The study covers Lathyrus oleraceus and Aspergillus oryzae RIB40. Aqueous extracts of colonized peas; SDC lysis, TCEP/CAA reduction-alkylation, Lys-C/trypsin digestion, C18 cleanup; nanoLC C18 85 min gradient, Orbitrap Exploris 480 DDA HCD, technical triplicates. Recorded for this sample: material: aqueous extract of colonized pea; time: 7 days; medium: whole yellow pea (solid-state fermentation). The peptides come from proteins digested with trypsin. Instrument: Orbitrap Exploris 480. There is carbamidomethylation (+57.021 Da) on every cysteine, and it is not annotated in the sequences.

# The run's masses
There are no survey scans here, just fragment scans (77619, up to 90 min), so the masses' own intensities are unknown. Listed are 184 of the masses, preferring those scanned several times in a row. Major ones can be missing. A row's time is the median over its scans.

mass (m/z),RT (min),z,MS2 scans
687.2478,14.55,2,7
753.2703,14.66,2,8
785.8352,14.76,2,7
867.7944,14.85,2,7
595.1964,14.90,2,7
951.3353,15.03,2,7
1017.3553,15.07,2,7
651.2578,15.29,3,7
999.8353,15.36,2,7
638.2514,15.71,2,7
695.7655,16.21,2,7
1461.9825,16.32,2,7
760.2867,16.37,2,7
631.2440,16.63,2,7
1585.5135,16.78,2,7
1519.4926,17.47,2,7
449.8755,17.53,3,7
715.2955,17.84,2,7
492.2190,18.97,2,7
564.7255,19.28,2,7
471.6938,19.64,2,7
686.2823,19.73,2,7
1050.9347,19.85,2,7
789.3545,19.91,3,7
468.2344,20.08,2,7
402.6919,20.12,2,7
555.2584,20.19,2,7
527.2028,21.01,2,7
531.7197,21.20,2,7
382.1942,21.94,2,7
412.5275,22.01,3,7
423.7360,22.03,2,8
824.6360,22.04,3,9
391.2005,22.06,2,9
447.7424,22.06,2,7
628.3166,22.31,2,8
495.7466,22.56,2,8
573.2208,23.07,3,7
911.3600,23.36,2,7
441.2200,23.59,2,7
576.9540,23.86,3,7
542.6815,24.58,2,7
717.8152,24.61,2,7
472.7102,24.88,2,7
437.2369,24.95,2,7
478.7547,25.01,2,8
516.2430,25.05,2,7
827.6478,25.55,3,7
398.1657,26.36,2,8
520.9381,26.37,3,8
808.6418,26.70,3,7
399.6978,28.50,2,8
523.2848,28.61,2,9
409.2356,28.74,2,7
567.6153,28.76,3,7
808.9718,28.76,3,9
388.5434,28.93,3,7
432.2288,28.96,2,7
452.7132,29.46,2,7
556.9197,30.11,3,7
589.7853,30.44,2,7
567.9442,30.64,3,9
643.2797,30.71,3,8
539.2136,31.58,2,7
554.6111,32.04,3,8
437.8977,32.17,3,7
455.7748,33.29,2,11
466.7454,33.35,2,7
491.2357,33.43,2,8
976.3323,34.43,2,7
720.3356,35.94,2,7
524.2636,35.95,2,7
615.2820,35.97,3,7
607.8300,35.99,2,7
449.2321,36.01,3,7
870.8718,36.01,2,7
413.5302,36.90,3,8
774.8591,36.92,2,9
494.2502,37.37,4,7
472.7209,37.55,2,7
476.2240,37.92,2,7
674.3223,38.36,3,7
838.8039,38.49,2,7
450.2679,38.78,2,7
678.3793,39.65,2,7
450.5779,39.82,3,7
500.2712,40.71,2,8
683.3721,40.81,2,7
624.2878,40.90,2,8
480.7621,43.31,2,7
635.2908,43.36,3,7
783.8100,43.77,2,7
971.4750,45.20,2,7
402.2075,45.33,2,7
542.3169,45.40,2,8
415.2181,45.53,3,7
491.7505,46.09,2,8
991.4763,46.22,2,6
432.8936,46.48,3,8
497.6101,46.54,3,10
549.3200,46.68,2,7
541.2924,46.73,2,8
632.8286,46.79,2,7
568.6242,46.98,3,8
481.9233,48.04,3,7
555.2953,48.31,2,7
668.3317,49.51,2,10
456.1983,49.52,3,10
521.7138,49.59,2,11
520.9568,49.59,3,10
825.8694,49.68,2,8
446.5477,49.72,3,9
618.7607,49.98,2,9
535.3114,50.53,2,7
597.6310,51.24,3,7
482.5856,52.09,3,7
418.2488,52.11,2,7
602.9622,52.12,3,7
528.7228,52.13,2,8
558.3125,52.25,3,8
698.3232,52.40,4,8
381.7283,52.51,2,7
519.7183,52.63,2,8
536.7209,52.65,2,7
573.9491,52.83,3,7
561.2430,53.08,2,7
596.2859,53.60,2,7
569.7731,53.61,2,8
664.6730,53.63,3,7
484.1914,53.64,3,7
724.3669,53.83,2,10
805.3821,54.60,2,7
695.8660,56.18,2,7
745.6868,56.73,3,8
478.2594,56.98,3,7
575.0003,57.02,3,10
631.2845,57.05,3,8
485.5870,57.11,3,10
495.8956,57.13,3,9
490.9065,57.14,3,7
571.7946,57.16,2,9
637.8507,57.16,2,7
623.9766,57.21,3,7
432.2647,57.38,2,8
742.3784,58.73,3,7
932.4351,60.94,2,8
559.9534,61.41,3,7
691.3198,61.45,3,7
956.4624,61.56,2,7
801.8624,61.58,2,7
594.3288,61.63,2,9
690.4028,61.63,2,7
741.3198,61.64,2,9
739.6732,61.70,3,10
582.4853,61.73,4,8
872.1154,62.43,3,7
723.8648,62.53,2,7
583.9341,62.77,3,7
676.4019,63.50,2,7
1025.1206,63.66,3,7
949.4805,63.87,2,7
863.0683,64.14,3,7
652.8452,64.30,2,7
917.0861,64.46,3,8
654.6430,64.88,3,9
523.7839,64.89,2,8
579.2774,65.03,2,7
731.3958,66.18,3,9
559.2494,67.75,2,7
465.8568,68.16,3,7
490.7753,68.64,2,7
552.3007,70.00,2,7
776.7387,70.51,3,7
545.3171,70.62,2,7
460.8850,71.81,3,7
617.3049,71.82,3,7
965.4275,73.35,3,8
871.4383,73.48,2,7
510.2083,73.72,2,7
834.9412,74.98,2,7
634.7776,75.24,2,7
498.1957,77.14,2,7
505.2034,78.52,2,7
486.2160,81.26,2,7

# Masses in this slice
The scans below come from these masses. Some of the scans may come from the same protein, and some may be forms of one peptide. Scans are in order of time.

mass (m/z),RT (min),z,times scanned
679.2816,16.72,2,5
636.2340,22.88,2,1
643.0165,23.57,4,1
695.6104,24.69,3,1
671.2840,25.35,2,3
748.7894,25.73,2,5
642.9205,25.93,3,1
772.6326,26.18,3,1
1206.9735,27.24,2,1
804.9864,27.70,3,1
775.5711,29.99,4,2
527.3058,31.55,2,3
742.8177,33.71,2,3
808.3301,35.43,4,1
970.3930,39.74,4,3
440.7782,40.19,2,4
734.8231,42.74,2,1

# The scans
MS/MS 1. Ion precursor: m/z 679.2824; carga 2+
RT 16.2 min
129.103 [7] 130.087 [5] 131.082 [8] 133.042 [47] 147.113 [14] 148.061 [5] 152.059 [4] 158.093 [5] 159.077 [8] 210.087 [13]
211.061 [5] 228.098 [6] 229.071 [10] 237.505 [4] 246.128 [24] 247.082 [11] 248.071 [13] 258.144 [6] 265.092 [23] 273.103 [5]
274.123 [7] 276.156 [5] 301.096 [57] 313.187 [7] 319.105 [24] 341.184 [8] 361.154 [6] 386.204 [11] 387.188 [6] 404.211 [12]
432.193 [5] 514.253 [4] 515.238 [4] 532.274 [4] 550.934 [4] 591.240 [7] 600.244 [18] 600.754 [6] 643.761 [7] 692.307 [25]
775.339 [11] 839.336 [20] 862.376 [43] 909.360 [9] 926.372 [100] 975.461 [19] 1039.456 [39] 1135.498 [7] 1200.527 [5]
Identified fragments:
y1-H2O 129.103
y1-NH3 130.087
a2 131.082
imm. C(cam) 133.042
y1 147.113
b2 159.077
internal CL-CO 246.128
internal SC 248.071
y2-H2O 258.144
internal CL 274.123
y2 276.156
b3-H2O 301.096
b3 319.105
internal SCL 361.154
y3-H2O 386.204
y3-NH3 387.188
y3 404.211
b4 432.193
y4-NH3 515.238
y4 532.274
y9-H2O++ 591.240
y9++ 600.244
y10++ 643.761
y5 692.307
y6-CH4SO 775.339
y6 839.336
y7-CH4SO 862.376
y7-NH3 909.360
y7 926.372
y8-CH4SO 975.461
y8 1039.456
ID: ASCLSM[+15.9949]CQQEK
Est. probability: 99%

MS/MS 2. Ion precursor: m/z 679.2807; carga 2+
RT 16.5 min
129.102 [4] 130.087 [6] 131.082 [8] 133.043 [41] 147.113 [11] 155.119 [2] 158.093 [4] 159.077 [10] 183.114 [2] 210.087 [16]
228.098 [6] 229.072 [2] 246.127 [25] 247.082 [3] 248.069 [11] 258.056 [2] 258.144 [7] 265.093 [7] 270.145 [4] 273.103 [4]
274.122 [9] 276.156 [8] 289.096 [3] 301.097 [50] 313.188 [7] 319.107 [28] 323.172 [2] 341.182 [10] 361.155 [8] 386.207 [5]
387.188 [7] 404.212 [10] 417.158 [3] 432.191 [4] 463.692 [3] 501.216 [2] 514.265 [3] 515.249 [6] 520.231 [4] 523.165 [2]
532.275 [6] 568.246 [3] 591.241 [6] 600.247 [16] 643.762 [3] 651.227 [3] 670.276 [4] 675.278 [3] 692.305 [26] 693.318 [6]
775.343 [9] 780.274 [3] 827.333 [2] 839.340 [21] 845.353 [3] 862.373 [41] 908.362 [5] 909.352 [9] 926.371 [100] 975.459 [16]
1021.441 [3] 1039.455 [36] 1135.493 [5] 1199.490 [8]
The same precursor as scan 1 and at about the same time. Shared peaks include that scan's y3, y4, y5, y6, y7, y8, y9++ and y10++.
Identified fragments:
y1-H2O 129.102
y1-NH3 130.087
a2 131.082
imm. C(cam) 133.043
y1 147.113
b2 159.077
internal CL-CO 246.127
internal SC 248.069
y2-H2O 258.144
internal CL 274.122
y2 276.156
internal CQ 289.096
b3-H2O 301.097
b3 319.107
internal SCL 361.155
y3-H2O 386.207
y3-NH3 387.188
y3 404.212
internal CQQ 417.158
b4 432.191
y7++ 463.692
b5-H2O 501.216
y4-H2O 514.265
y4-NH3 515.249
y8++ 520.231
internal SM[+15.9949]CQ 523.165
y4 532.275
y9-CH4SO++ 568.246
y9-H2O++ 591.241
y9++ 600.247
y10++ 643.762
precursor-H2O++ 670.276
y5-NH3 675.278
y5 692.305
y6-CH4SO 775.343
y6 839.340
y7-CH4SO 862.373
y7-H2O 908.362
y7-NH3 909.352
y7 926.371
y8-CH4SO 975.459
y8-H2O 1021.441
y8 1039.455
y9-CH4SO 1135.493
y9 1199.490
ID: ASCLSM[+15.9949]CQQEK
Est. probability: 99%

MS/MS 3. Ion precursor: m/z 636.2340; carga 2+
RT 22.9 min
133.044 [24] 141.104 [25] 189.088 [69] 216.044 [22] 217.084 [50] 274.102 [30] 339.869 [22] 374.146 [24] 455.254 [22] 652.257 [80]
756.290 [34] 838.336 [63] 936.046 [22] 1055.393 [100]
Identified fragments:
imm. C(cam) 133.044
a2 189.088
b2 217.084
b3 274.102
y5 652.257
y6 838.336
y8 1055.393
ID: SEGCWGCCQK
Est. probability: 90%

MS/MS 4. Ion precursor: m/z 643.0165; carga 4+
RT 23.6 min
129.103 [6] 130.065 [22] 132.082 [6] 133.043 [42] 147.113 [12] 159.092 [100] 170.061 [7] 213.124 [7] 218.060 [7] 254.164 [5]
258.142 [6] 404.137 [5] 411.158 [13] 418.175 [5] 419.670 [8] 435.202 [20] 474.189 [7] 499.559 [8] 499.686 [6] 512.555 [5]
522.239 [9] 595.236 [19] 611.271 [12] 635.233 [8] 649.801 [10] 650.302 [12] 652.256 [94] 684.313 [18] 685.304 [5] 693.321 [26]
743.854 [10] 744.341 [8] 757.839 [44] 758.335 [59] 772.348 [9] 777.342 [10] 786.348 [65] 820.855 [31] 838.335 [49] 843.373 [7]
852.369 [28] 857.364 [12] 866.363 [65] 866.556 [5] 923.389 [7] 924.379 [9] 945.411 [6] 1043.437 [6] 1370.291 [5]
Identified fragments:
y1-H2O 129.103
imm. C(cam) 133.043
y1 147.113
imm. W 159.092
internal GC 218.060
b2 254.164
y2-NH3 258.142
internal GCW 404.137
y6-NH3++ 411.158
y3-NH3 418.175
y6++ 419.670
y3 435.202
y7++ 499.686
b9++ 522.239
y4 595.236
y5-NH3 635.233
b12++ 649.801
b12++ 13C 650.302
y5 652.256
b13-H2O++ 684.313
b13++ 693.321
b14++ 757.839
b7 758.335
b15-H2O++ 777.342
b15++ 786.348
y6 838.335
b16-H2O++ 857.364
b16++ 866.363
ID: RPACASDERPTGSEGCWGCCQK
Est. probability: 99%

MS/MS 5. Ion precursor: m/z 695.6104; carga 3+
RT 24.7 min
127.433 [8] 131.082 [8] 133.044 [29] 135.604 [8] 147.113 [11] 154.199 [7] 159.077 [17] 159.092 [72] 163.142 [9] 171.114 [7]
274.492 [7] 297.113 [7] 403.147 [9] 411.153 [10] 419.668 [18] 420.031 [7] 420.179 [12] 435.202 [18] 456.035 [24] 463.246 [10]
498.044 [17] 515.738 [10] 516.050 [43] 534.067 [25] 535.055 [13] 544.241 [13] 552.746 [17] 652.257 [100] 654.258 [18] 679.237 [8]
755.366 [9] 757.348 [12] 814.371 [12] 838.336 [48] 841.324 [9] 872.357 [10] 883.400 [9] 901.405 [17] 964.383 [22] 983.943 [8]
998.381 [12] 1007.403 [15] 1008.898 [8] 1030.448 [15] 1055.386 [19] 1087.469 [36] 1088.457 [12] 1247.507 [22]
Against scan 4, this peptide measures about 484.23 Da lighter. Recurring here: that scan's y1, y3, y5, y6 and y6++. Moved by the same mass, divided by the ion's charge: scan 4's b15++ to 544.241 (b11++ here).
Identified fragments:
a2 131.082
imm. C(cam) 133.044
y1 147.113
b2 159.077
imm. W 159.092
b4 403.147
y6-NH3++ 411.153
y6++ 419.668
y3 435.202
b11++ 544.241
y5 652.257
b7 757.348
b8 814.371
y6 838.336
b9-H2O 883.400
b9 901.405
y7 998.381
y17++ 1007.403
b10 1030.448
y8 1055.386
b11 1087.469
b12 1247.507
ID: ASDERPTGSEGCWGCCQK
Est. probability: 99%

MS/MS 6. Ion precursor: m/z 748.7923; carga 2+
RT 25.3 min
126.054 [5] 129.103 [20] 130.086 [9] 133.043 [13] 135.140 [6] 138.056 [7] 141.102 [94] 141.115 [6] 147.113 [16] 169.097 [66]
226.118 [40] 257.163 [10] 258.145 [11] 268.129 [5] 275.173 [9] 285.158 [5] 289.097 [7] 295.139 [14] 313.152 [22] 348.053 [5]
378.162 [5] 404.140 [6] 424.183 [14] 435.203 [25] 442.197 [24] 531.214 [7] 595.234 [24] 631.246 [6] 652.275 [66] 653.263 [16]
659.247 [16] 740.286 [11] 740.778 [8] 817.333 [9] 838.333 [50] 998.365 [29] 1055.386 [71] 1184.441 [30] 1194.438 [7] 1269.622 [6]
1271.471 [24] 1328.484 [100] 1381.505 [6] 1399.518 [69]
Compared with scan 3, the neutral mass is about 225.12 Da heavier. Shared peaks include that scan's y6 and y8. Shifted by that mass: that scan's b2 to 442.197 (b5 here).
Identified fragments:
y1-H2O 129.103
y1-NH3 130.086
imm. C(cam) 133.043
a2 141.102
y1 147.113
b2 169.097
b3 226.118
y2-H2O 257.163
y2-NH3 258.145
y2 275.173
a4 285.158
internal CQ 289.097
b4-H2O 295.139
b4 313.152
internal GCW 404.140
b5-H2O 424.183
y3 435.203
b5 442.197
y4 595.234
b7 659.247
precursor-NH3++ 740.286
y6 838.333
y7 998.365
y8 1055.386
y9 1184.441
y10 1271.471
y11 1328.484
y12-H2O 1381.505
y12 1399.518
ID: PAGSEGCWGCCQK
Est. probability: 99%

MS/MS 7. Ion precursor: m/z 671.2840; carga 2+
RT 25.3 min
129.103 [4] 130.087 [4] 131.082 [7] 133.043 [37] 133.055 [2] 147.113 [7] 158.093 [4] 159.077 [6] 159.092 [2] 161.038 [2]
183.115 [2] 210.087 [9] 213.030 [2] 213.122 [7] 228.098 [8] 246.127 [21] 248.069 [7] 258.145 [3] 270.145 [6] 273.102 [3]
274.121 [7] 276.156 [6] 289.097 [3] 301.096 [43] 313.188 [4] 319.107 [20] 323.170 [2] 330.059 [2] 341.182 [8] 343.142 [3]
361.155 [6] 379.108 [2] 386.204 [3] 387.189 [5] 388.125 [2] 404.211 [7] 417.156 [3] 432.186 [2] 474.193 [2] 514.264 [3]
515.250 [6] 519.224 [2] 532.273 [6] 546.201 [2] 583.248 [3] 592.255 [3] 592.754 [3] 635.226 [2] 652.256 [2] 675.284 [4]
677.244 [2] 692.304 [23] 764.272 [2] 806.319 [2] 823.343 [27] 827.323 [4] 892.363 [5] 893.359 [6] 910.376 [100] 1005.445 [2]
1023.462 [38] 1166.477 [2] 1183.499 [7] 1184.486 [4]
Compared with scan 2, this peptide measures about 15.99 Da lighter. The peaks in common include scan 2's b2, b3, y1, y2, y3, y4 and y5. Moved by the same mass, divided by the ion's charge: scan 2's y6 to 823.343, y7 to 910.376, y8 to 1023.462, y9 to 1183.499, y9++ to 592.255.
Identified fragments:
y1-H2O 129.103
y1-NH3 130.087
a2 131.082
imm. C(cam) 133.043
y1 147.113
b2 159.077
internal CL-CO 246.127
internal SC 248.069
y2-H2O 258.145
internal CL 274.121
y2 276.156
internal CQ 289.097
b3-H2O 301.096
b3 319.107
internal SCL-H2O 343.142
internal SCL 361.155
internal SMC 379.108
y3-H2O 386.204
y3-NH3 387.189
y3 404.211
internal CQQ 417.156
y4-H2O 514.264
y4-NH3 515.250
b5 519.224
y4 532.273
internal CQQE 546.201
y9-H2O++ 583.248
y9++ 592.255
y9++ 13C 592.754
y5-NH3 675.284
y5 692.304
y6-NH3 806.319
y6 823.343
y7-H2O 892.363
y7-NH3 893.359
y7 910.376
y8-H2O 1005.445
y8 1023.462
y9-NH3 1166.477
y9 1183.499
ID: ASCLSMCQQEK
Est. probability: 99%

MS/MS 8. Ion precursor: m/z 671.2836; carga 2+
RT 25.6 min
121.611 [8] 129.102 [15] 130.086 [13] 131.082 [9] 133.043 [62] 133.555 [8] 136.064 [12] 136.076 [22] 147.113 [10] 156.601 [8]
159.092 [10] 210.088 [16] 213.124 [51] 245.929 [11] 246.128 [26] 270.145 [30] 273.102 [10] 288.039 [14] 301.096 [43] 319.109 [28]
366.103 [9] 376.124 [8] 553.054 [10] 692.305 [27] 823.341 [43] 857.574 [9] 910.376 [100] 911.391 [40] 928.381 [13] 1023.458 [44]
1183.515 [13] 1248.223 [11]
Same precursor as scan 7 and at about the same time. The peaks in common include scan 7's b3, y1, y5, y6, y7 and y8.
Identified fragments:
y1-H2O 129.102
y1-NH3 130.086
a2 131.082
imm. C(cam) 133.043
y1 147.113
b3-H2O 301.096
b3 319.109
y5 692.305
y6 823.341
y7 910.376
y8 1023.458
ID: ASCLSMCQQEK
Est. probability: 99%

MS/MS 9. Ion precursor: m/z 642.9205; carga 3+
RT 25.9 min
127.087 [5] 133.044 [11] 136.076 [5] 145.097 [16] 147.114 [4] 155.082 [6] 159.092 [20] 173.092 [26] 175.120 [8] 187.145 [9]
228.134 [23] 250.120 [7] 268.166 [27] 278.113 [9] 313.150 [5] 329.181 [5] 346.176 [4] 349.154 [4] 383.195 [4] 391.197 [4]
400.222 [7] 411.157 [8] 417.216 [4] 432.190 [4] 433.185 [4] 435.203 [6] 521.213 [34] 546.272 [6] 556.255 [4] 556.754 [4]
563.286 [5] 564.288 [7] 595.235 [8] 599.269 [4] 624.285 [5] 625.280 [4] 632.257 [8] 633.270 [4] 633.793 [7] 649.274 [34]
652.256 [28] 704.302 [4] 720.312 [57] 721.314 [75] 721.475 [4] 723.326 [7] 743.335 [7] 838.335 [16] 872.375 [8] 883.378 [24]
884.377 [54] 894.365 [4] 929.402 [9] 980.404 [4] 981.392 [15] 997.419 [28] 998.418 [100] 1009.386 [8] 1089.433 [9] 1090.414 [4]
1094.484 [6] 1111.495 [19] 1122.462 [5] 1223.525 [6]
Against scan 5, this peptide measures about 158.07 Da lighter. The peaks in common include scan 5's y1, y3, y5 and y6. Moved by the same mass: scan 5's b9 to 743.335 (b7 here), b10 to 872.375 (b8 here), b11 to 929.402 (b9 here), b12 to 1089.433 (b10 here).
Identified fragments:
imm. C(cam) 133.044
y1 147.114
imm. W 159.092
y6-NH3++ 411.157
y3 435.203
y4 595.235
y5 652.256
b7 743.335
y6 838.335
b8 872.375
b9 929.402
b10 1089.433
ID: DERPTGSEGCWGCCQK
Est. probability: 90%

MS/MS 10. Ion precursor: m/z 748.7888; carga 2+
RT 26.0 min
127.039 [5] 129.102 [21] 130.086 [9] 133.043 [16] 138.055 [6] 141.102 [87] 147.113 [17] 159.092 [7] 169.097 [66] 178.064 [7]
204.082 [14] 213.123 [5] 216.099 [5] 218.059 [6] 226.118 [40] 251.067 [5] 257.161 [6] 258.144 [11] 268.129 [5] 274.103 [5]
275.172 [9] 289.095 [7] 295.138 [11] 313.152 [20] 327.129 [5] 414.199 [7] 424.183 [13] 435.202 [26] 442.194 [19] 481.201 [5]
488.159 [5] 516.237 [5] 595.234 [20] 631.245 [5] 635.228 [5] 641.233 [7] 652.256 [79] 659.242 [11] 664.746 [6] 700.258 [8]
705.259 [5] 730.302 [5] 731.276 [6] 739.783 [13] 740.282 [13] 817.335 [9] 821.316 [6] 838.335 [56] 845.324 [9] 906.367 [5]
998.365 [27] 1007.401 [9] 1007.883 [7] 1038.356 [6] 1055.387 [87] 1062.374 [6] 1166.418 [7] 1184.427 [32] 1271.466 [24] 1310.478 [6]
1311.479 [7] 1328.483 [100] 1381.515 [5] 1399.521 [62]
Same precursor as scan 6. Recurring here: scan 6's y4, y6, y7, y8, y9, y10, y11 and y12.
Identified fragments:
y1-H2O 129.102
y1-NH3 130.086
imm. C(cam) 133.043
a2 141.102
y1 147.113
imm. W 159.092
b2 169.097
internal AGS 216.099
internal GC 218.059
b3 226.118
y2-H2O 257.161
y2-NH3 258.144
internal GSE 274.103
y2 275.172
internal CQ 289.095
b4-H2O 295.138
b4 313.152
a5 414.199
b5-H2O 424.183
y3 435.202
b5 442.194
b6-H2O 481.201
y4 595.234
y5-NH3 635.228
b7-H2O 641.233
y5 652.256
b7 659.242
y11++ 664.746
y12++ 700.258
precursor-H2O++ 739.783
precursor-NH3++ 740.282
a8 817.335
y6 838.335
b8 845.324
y7 998.365
y8-NH3 1038.356
y8 1055.387
b10 1062.374
y9-H2O 1166.418
y9 1184.427
y10 1271.466
y11-H2O 1310.478
y11-H2O 13C 1311.479
y11 1328.483
y12-H2O 1381.515
y12 1399.521
ID: PAGSEGCWGCCQK
Est. probability: 99%

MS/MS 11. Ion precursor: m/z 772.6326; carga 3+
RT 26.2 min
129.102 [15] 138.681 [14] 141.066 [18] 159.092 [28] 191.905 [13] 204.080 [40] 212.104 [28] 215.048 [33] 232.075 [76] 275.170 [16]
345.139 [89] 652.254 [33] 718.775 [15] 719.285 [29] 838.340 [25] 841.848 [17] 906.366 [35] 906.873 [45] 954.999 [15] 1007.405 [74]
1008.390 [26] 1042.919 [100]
Relative to scan 5, this peptide measures about 231.07 Da heavier. Shared peaks include scan 5's y5, y6 and y17++.
Identified fragments:
y1-H2O 129.102
imm. W 159.092
a2 204.080
b2 232.075
y2 275.170
y5 652.254
y6 838.340
y14++ 841.848
y15++ 906.366
y15++ 13C 906.873
y17++ 1007.405
y18++ 1042.919
ID: ACASDERPTGSEGCWGCCQK
Est. probability: 90%

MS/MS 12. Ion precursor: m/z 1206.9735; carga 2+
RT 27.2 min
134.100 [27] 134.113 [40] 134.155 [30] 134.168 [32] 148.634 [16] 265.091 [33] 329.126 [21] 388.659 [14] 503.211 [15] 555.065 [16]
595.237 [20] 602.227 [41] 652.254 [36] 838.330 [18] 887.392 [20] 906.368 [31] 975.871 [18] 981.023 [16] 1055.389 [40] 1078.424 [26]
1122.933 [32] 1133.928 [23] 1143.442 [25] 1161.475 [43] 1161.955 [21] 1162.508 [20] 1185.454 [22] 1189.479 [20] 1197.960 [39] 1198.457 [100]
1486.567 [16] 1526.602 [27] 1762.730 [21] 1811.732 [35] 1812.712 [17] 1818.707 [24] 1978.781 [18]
Relative to scan 11, this peptide measures about 97.06 Da heavier. The peaks in common include that scan's y5, y6 and y15++. Moved by the same mass: scan 11's b2 to 329.126 (b3 here).
Identified fragments:
b3 329.126
y4 595.237
b6 602.227
y5 652.254
y6 838.330
y15++ 906.368
y8 1055.389
y19++ 1122.933
b20++ 1133.928
precursor-H2O++ 1197.960
precursor-NH3++ 1198.457
y13 1526.602
y15 1811.732
b17 1818.707
b18 1978.781
ID: PACASDERPTGSEGCWGCCQK
Est. probability: 99%

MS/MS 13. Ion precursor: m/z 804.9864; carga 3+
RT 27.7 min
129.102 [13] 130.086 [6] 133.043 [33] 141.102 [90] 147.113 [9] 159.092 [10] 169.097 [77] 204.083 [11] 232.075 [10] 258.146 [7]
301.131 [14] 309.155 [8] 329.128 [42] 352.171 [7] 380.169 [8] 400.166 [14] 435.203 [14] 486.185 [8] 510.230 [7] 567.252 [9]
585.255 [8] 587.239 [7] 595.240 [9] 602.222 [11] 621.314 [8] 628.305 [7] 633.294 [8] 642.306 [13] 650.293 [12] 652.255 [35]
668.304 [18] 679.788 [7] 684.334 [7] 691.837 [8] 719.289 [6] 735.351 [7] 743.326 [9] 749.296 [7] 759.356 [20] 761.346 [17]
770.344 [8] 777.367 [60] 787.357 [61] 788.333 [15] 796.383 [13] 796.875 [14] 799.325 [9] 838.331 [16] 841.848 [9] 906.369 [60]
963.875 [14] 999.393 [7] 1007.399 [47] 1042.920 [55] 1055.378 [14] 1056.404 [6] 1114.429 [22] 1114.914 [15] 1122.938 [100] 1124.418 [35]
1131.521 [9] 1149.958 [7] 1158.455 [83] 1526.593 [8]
The same neutral mass as scan 12, at another charge and at about the same time. Shared peaks include scan 12's b6, y4, y5, y6, y8, y13, y15++ and y19++.
Identified fragments:
y1-H2O 129.102
y1-NH3 130.086
imm. C(cam) 133.043
a2 141.102
y1 147.113
imm. W 159.092
b2 169.097
internal AC 232.075
y2-NH3 258.146
a3 301.131
b3 329.128
b4 400.166
y3 435.203
y4 595.240
b6 602.222
y5 652.255
b13++ 679.788
y6 838.331
y14++ 841.848
y15++ 906.369
y16++ 963.875
y17++ 1007.399
y18++ 1042.920
y8 1055.378
y19-NH3++ 1114.429
y19++ 1122.938
y20++ 1158.455
y13 1526.593
ID: PACASDERPTGSEGCWGCCQK
Est. probability: 99%

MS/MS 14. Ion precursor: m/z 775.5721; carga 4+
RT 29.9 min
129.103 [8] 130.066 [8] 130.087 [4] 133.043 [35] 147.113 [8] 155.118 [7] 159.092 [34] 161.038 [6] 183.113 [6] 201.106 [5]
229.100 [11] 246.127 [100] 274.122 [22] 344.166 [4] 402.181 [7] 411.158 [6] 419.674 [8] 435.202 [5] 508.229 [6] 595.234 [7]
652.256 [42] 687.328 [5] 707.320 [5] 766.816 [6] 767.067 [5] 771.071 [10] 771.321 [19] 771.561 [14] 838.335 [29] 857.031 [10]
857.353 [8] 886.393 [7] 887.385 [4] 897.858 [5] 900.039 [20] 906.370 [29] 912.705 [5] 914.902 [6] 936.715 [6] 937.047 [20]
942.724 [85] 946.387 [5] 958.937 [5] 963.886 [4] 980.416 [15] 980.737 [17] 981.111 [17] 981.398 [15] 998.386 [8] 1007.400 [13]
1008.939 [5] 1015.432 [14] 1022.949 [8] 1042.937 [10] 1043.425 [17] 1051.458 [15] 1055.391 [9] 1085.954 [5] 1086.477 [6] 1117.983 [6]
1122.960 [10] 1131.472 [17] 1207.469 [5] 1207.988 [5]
Against scan 4, this peptide measures about 530.22 Da heavier. Shared peaks include scan 4's y1, y3, y4, y5, y6 and y6++. Shifted by that mass, divided by the ion's charge: scan 4's b12++ to 914.902 (b16++ here), b14++ to 1022.949 (b18++ here), b15++ to 1051.458 (b19++ here), b16++ to 1131.472 (b20++ here).
Identified fragments:
y1-H2O 129.103
y1-NH3 130.087
a1 133.043
y1 147.113
imm. W 159.092
a2 246.127
b2 274.122
b5++ 344.166
b3 402.181
y6-NH3++ 411.158
y6++ 419.674
y3 435.202
b8++ 508.229
y4 595.234
y5 652.256
b5 687.328
precursor-H2O++++ 771.071
precursor-NH3++++ 771.321
y6 838.335
y22+++ 857.031
b15++ 886.393
y15-NH3++ 897.858
y23+++ 900.039
y15++ 906.370
b16++ 914.902
y24+++ 942.724
y16++ 963.886
y25+++ 980.416
y17-H2O++ 998.386
y17++ 1007.400
b18++ 1022.949
b19-NH3++ 1042.937
b19++ 1051.458
y8 1055.391
b9 1086.477
b20-NH3++ 1122.960
b20++ 1131.472
ID: CLQERPACASDERPTGSEGCWGCCQK
Est. probability: 99%

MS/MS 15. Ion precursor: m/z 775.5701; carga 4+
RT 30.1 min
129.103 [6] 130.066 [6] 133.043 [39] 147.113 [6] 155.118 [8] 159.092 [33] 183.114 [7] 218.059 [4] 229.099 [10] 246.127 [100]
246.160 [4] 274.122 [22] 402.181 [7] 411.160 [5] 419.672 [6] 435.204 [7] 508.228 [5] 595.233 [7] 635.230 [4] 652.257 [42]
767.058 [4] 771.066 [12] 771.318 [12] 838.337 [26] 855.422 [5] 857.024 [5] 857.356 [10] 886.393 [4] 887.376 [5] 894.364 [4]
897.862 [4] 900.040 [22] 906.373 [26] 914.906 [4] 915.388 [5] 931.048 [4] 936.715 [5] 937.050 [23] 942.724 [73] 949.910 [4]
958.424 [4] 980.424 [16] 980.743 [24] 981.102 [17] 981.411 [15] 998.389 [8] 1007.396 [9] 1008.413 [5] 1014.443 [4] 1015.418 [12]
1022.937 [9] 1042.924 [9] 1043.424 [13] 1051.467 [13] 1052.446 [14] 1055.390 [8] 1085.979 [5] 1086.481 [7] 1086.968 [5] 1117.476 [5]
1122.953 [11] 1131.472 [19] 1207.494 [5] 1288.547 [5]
Same precursor as scan 14 and at about the same time. Recurring here: scan 14's y6++, y8, y15++, y17++, y22+++, y23+++, y24+++ and y25+++.
Identified fragments:
y1-H2O 129.103
a1 133.043
y1 147.113
imm. W 159.092
internal GC 218.059
a2 246.127
b2 274.122
b3 402.181
y6-NH3++ 411.160
y6++ 419.672
y3 435.204
b8++ 508.228
y4 595.233
y5-NH3 635.230
y5 652.257
precursor-H2O++++ 771.066
precursor-NH3++++ 771.318
y6 838.337
b7 855.422
y22+++ 857.024
y22+++ 13C 857.356
b15++ 886.393
y15-NH3++ 897.862
y23+++ 900.040
y15++ 906.373
b16++ 914.906
y24+++ 942.724
b17-NH3++ 949.910
b17++ 958.424
y25+++ 980.424
y17-H2O++ 998.389
y17++ 1007.396
b18-NH3++ 1014.443
b18++ 1022.937
y18++ 1042.924
y18++ 13C 1043.424
b19++ 1051.467
y8 1055.390
b9 1086.481
b20-NH3++ 1122.953
b20++ 1131.472
b11 1288.547
ID: CLQERPACASDERPTGSEGCWGCCQK
Est. probability: 99%

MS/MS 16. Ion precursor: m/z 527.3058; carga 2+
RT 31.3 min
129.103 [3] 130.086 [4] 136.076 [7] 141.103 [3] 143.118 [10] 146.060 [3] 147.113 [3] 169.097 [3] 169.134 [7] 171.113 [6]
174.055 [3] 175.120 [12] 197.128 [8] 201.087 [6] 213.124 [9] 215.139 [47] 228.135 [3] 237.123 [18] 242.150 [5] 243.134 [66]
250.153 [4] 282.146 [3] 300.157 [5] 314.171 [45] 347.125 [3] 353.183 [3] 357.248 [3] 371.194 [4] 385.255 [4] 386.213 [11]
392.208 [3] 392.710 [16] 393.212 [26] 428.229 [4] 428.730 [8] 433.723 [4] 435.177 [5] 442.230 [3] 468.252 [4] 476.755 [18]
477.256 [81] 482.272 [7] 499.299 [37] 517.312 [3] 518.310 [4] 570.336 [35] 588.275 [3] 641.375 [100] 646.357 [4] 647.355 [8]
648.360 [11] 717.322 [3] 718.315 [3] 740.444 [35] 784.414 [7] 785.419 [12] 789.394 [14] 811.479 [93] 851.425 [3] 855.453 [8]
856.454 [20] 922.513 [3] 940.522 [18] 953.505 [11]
Identified fragments:
internal AP-CO 141.103
internal AV-CO 143.118
internal AP 169.097
internal PV-CO 169.134
internal AV 171.113
y1 175.120
internal PV 197.128
internal EA 201.087
a2 215.139
internal VQ 228.135
internal AVA 242.150
b2 243.134
internal EAV-H2O 282.146
internal EAV 300.157
b3 314.171
internal EAVA 371.194
y4-NH3 482.272
y4 499.299
y5 570.336
y6 641.375
y7 740.444
y8 811.479
y9-H2O 922.513
y9 940.522
ID: IEAVAAPVQR
Est. probability: 99%

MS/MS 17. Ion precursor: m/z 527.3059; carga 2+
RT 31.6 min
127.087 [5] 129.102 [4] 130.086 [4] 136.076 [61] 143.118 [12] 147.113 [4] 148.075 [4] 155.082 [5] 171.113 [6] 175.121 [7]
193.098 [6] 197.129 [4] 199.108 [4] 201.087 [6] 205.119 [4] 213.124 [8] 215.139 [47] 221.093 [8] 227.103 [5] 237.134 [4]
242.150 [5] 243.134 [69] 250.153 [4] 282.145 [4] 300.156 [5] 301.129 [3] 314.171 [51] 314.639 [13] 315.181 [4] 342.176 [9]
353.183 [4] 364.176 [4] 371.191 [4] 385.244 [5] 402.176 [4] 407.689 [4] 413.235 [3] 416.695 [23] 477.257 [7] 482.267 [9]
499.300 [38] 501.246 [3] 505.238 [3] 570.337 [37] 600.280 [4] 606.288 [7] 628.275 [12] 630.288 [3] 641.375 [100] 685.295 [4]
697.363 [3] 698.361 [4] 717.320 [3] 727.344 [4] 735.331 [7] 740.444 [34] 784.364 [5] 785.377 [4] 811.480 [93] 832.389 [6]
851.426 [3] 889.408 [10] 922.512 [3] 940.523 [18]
Same precursor as scan 16 and at about the same time. The peaks in common include that scan's b3, y1, y4, y5, y6, y7, y8 and y9.
Identified fragments:
internal AV-CO 143.118
internal AV 171.113
y1 175.121
internal PV 197.129
internal EA 201.087
a2 215.139
internal AVA 242.150
b2 243.134
internal EAV-H2O 282.145
internal EAV 300.156
b3 314.171
internal EAVA 371.191
a4 385.244
b4 413.235
y4-NH3 482.267
y4 499.300
y5 570.337
y6 641.375
y7 740.444
y8 811.480
y9-H2O 922.512
y9 940.523
ID: IEAVAAPVQR
Est. probability: 99%

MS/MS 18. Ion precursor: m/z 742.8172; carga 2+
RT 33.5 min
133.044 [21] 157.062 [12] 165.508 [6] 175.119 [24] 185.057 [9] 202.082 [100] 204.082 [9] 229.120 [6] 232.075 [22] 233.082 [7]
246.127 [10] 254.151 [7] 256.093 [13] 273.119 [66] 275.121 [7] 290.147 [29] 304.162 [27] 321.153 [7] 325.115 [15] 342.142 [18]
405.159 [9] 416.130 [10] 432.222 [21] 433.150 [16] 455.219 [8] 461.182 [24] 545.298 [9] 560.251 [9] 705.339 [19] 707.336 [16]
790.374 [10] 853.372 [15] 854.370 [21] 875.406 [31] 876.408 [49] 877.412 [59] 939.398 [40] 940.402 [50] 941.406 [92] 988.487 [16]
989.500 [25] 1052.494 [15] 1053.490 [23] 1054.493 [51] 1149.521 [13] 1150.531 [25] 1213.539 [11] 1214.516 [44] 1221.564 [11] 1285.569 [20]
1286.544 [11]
Identified fragments:
imm. C(cam) 133.044
y1 175.119
b2-NH3 185.057
b2 202.082
b3-NH3 256.093
b3 273.119
y2 304.162
a4 405.159
b4-NH3 416.130
y3 432.222
b4 433.150
y4 545.298
y5 705.339
y7-CH4SO 875.406
y7 939.398
y8-CH4SO 988.487
y8 1052.494
ID: SNACLSM[+15.9949]CLQER
Est. probability: 99%

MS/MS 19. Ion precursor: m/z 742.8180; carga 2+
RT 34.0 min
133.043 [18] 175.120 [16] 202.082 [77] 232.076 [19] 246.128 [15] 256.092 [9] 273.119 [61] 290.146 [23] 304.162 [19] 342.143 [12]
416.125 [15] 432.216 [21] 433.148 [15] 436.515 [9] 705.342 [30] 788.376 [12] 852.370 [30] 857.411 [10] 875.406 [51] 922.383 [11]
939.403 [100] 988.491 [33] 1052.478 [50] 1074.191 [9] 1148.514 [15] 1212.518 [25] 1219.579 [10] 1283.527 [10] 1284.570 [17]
The same precursor as scan 18 and at about the same time. Recurring here: scan 18's b3, b4, y1, y2, y3, y5, y7 and y8.
Identified fragments:
imm. C(cam) 133.043
y1 175.120
b2 202.082
internal AC 232.076
b3-NH3 256.092
b3 273.119
y2 304.162
b4-NH3 416.125
y3 432.216
b4 433.148
y5 705.342
y6-CH4SO 788.376
y6 852.370
y7-CH4SO 875.406
y7-NH3 922.383
y7 939.403
y8-CH4SO 988.491
y8 1052.478
y9-CH4SO 1148.514
y9 1212.518
ID: SNACLSM[+15.9949]CLQER
Est. probability: 99%

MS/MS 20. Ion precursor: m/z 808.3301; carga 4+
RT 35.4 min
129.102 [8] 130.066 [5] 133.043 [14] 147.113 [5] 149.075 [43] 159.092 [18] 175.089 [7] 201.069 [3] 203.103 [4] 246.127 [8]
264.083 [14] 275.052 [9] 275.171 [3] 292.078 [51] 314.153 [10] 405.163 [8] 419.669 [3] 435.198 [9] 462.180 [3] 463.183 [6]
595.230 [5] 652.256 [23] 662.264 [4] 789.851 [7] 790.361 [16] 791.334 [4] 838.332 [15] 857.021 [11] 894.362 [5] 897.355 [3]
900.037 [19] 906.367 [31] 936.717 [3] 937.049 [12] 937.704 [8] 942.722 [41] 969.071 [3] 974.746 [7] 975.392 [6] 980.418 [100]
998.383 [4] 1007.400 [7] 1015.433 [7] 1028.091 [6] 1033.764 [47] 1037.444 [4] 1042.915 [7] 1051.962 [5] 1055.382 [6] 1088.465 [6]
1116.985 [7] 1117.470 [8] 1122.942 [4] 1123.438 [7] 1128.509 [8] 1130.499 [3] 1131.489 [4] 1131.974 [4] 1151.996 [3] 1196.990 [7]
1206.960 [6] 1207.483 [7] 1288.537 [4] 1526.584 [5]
Against scan 14, this peptide measures about 131.03 Da heavier. The peaks in common include scan 14's y6, y6++, y8, y15++, y17++, y22+++, y23+++ and y24+++. Moved by the same mass, divided by the ion's charge: that scan's b2 to 405.163 (b3 here), b16++ to 980.418 (b17++ here), b18++ to 1088.465 (b19++ here), b19++ to 1116.985 (b20++ here), b20++ to 1196.990 (b21++ here).
Identified fragments:
y1-H2O 129.102
imm. C(cam) 133.043
y1 147.113
imm. W 159.092
a2 264.083
y2 275.171
b2 292.078
b3 405.163
y6++ 419.669
y3 435.198
y4 595.230
y5 652.256
b5 662.264
y6 838.332
y22+++ 857.021
y15-H2O++ 897.355
y23+++ 900.037
y15++ 906.367
y24+++ 942.722
b17++ 980.418
y17++ 1007.400
b18-NH3++ 1015.433
y26+++ 1033.764
y18++ 1042.915
y8 1055.382
b19++ 1088.465
b20++ 1116.985
y19++ 1122.942
y19++ 13C 1123.438
b21++ 1196.990
y21++ 1206.960
y13 1526.584
ID: MCLQERPACASDERPTGSEGCWGCCQK
Est. probability: 99%

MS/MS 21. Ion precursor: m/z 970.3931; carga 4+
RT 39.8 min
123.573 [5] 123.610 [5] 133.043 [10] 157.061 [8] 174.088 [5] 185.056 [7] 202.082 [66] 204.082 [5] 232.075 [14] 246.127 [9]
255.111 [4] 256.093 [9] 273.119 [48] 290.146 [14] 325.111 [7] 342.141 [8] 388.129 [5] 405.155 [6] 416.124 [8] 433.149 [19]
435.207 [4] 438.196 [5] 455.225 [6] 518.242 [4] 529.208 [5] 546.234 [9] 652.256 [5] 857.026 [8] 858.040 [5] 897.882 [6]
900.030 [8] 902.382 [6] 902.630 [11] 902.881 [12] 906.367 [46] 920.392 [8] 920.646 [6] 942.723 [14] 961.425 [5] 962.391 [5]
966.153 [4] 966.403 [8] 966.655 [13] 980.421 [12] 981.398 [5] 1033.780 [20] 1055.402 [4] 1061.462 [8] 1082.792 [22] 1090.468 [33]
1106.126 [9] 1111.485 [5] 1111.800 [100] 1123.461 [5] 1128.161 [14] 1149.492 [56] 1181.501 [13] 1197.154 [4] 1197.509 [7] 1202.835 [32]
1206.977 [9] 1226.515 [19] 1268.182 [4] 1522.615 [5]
Relative to scan 19, the neutral mass is about 2393.92 Da heavier. The peaks in common include scan 19's b2, b3 and b4.
Identified fragments:
imm. C(cam) 133.043
a2 174.088
b2-NH3 185.056
b2 202.082
internal AC-CO 204.082
internal AC 232.075
b3-H2O 255.111
b3-NH3 256.093
b3 273.119
a4 405.155
b4-NH3 416.124
b4 433.149
y3 435.207
a5 518.242
b5-NH3 529.208
b5 546.234
y5 652.256
y22+++ 857.026
b15++ 897.882
y23+++ 900.030
y15++ 906.367
y24+++ 942.723
precursor-NH3++++ 966.153
precursor-NH3++++ 13C 966.403
precursor-NH3++++ 13C2 966.655
y25+++ 980.421
y26+++ 1033.780
y8 1055.402
y27+++ 1082.792
y28+++ 1111.800
y29+++ 1149.492
b10 1181.501
y30+++ 1202.835
y21++ 1206.977
y31+++ 1226.515
ID: SNACLSM[+15.9949]CLQERPACASDERPTGSEGCWGCCQK
Est. probability: 90%

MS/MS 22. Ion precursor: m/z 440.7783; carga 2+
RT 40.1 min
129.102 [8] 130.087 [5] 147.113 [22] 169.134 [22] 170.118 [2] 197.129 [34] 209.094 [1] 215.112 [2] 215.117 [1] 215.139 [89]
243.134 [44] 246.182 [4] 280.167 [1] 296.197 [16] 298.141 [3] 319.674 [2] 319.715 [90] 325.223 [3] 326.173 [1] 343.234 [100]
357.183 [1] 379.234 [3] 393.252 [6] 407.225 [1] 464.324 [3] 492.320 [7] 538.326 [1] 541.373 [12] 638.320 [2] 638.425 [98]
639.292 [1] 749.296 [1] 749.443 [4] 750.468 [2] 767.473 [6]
Identified fragments:
y1-H2O 129.102
y1-NH3 130.087
y1 147.113
internal PV-CO 169.134
internal PV 197.129
a2 215.139
b2 243.134
y2 246.182
internal PVV 296.197
y6++ 319.715
y3-H2O 325.223
internal EPV 326.173
y3 343.234
internal PVVP 393.252
internal PVVPV 492.320
b5 538.326
y5 541.373
y6 638.425
y7 767.473
ID: IEPVVPVK
Est. probability: 99%

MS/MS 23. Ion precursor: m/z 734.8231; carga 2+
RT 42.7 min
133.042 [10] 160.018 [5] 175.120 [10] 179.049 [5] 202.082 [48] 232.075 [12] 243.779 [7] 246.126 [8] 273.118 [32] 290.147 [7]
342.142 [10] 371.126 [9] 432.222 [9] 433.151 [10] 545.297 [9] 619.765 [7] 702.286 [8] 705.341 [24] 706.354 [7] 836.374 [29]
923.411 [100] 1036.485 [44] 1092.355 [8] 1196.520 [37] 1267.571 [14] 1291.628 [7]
Against scan 18, this peptide measures about 15.99 Da lighter. The peaks in common include scan 18's b2, b3, b4, y1, y3, y4 and y5. Shifted by that mass: scan 18's y7 to 923.411, y8 to 1036.485.
Identified fragments:
imm. C(cam) 133.042
y1 175.120
b2 202.082
internal AC 232.075
b3 273.118
y3 432.222
b4 433.151
y4 545.297
y5 705.341
y6 836.374
y7 923.411
y8 1036.485
y9 1196.520
y10 1267.571
ID: SNACLSMCLQER
Est. probability: 99%

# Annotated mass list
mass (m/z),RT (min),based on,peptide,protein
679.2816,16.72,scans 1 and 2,ASCLSM[+15.9949]CQQEK,oeiA
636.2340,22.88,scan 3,SEGCWGCCQK,oeiA
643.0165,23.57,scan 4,RPACASDERPTGSEGCWGCCQK,oeiA
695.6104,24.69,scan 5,ASDERPTGSEGCWGCCQK,oeiA
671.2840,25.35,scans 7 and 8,ASCLSMCQQEK,oeiA
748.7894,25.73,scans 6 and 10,PAGSEGCWGCCQK,oeiA
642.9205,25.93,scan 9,DERPTGSEGCWGCCQK,oeiA
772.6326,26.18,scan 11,ACASDERPTGSEGCWGCCQK,oeiA
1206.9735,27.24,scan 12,PACASDERPTGSEGCWGCCQK,oeiA
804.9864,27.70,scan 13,PACASDERPTGSEGCWGCCQK,oeiA
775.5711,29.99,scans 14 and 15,CLQERPACASDERPTGSEGCWGCCQK,oeiA
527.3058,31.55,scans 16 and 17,IEAVAAPVQR,oeiA
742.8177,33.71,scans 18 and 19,SNACLSM[+15.9949]CLQER,oeiA
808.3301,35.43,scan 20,MCLQERPACASDERPTGSEGCWGCCQK,oeiA
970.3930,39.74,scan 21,SNACLSM[+15.9949]CLQERPACASDERPTGSEGCWGCCQK,oeiA
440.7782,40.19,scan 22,IEPVVPVK,oeiA
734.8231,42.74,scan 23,SNACLSMCLQER,oeiA

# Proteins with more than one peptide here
- Scans 1, 2, 3, 4, 5, 6, 7, 8, 9, 10, 11, 12, 13, 14, 15, 16, 17, 18, 19, 20, 21, 22 and 23: 14 peptides of AsorizinA (oeiA, A0A0H5BJN0). These scans cover residues 25-78 and 87-107 of its 141 residues.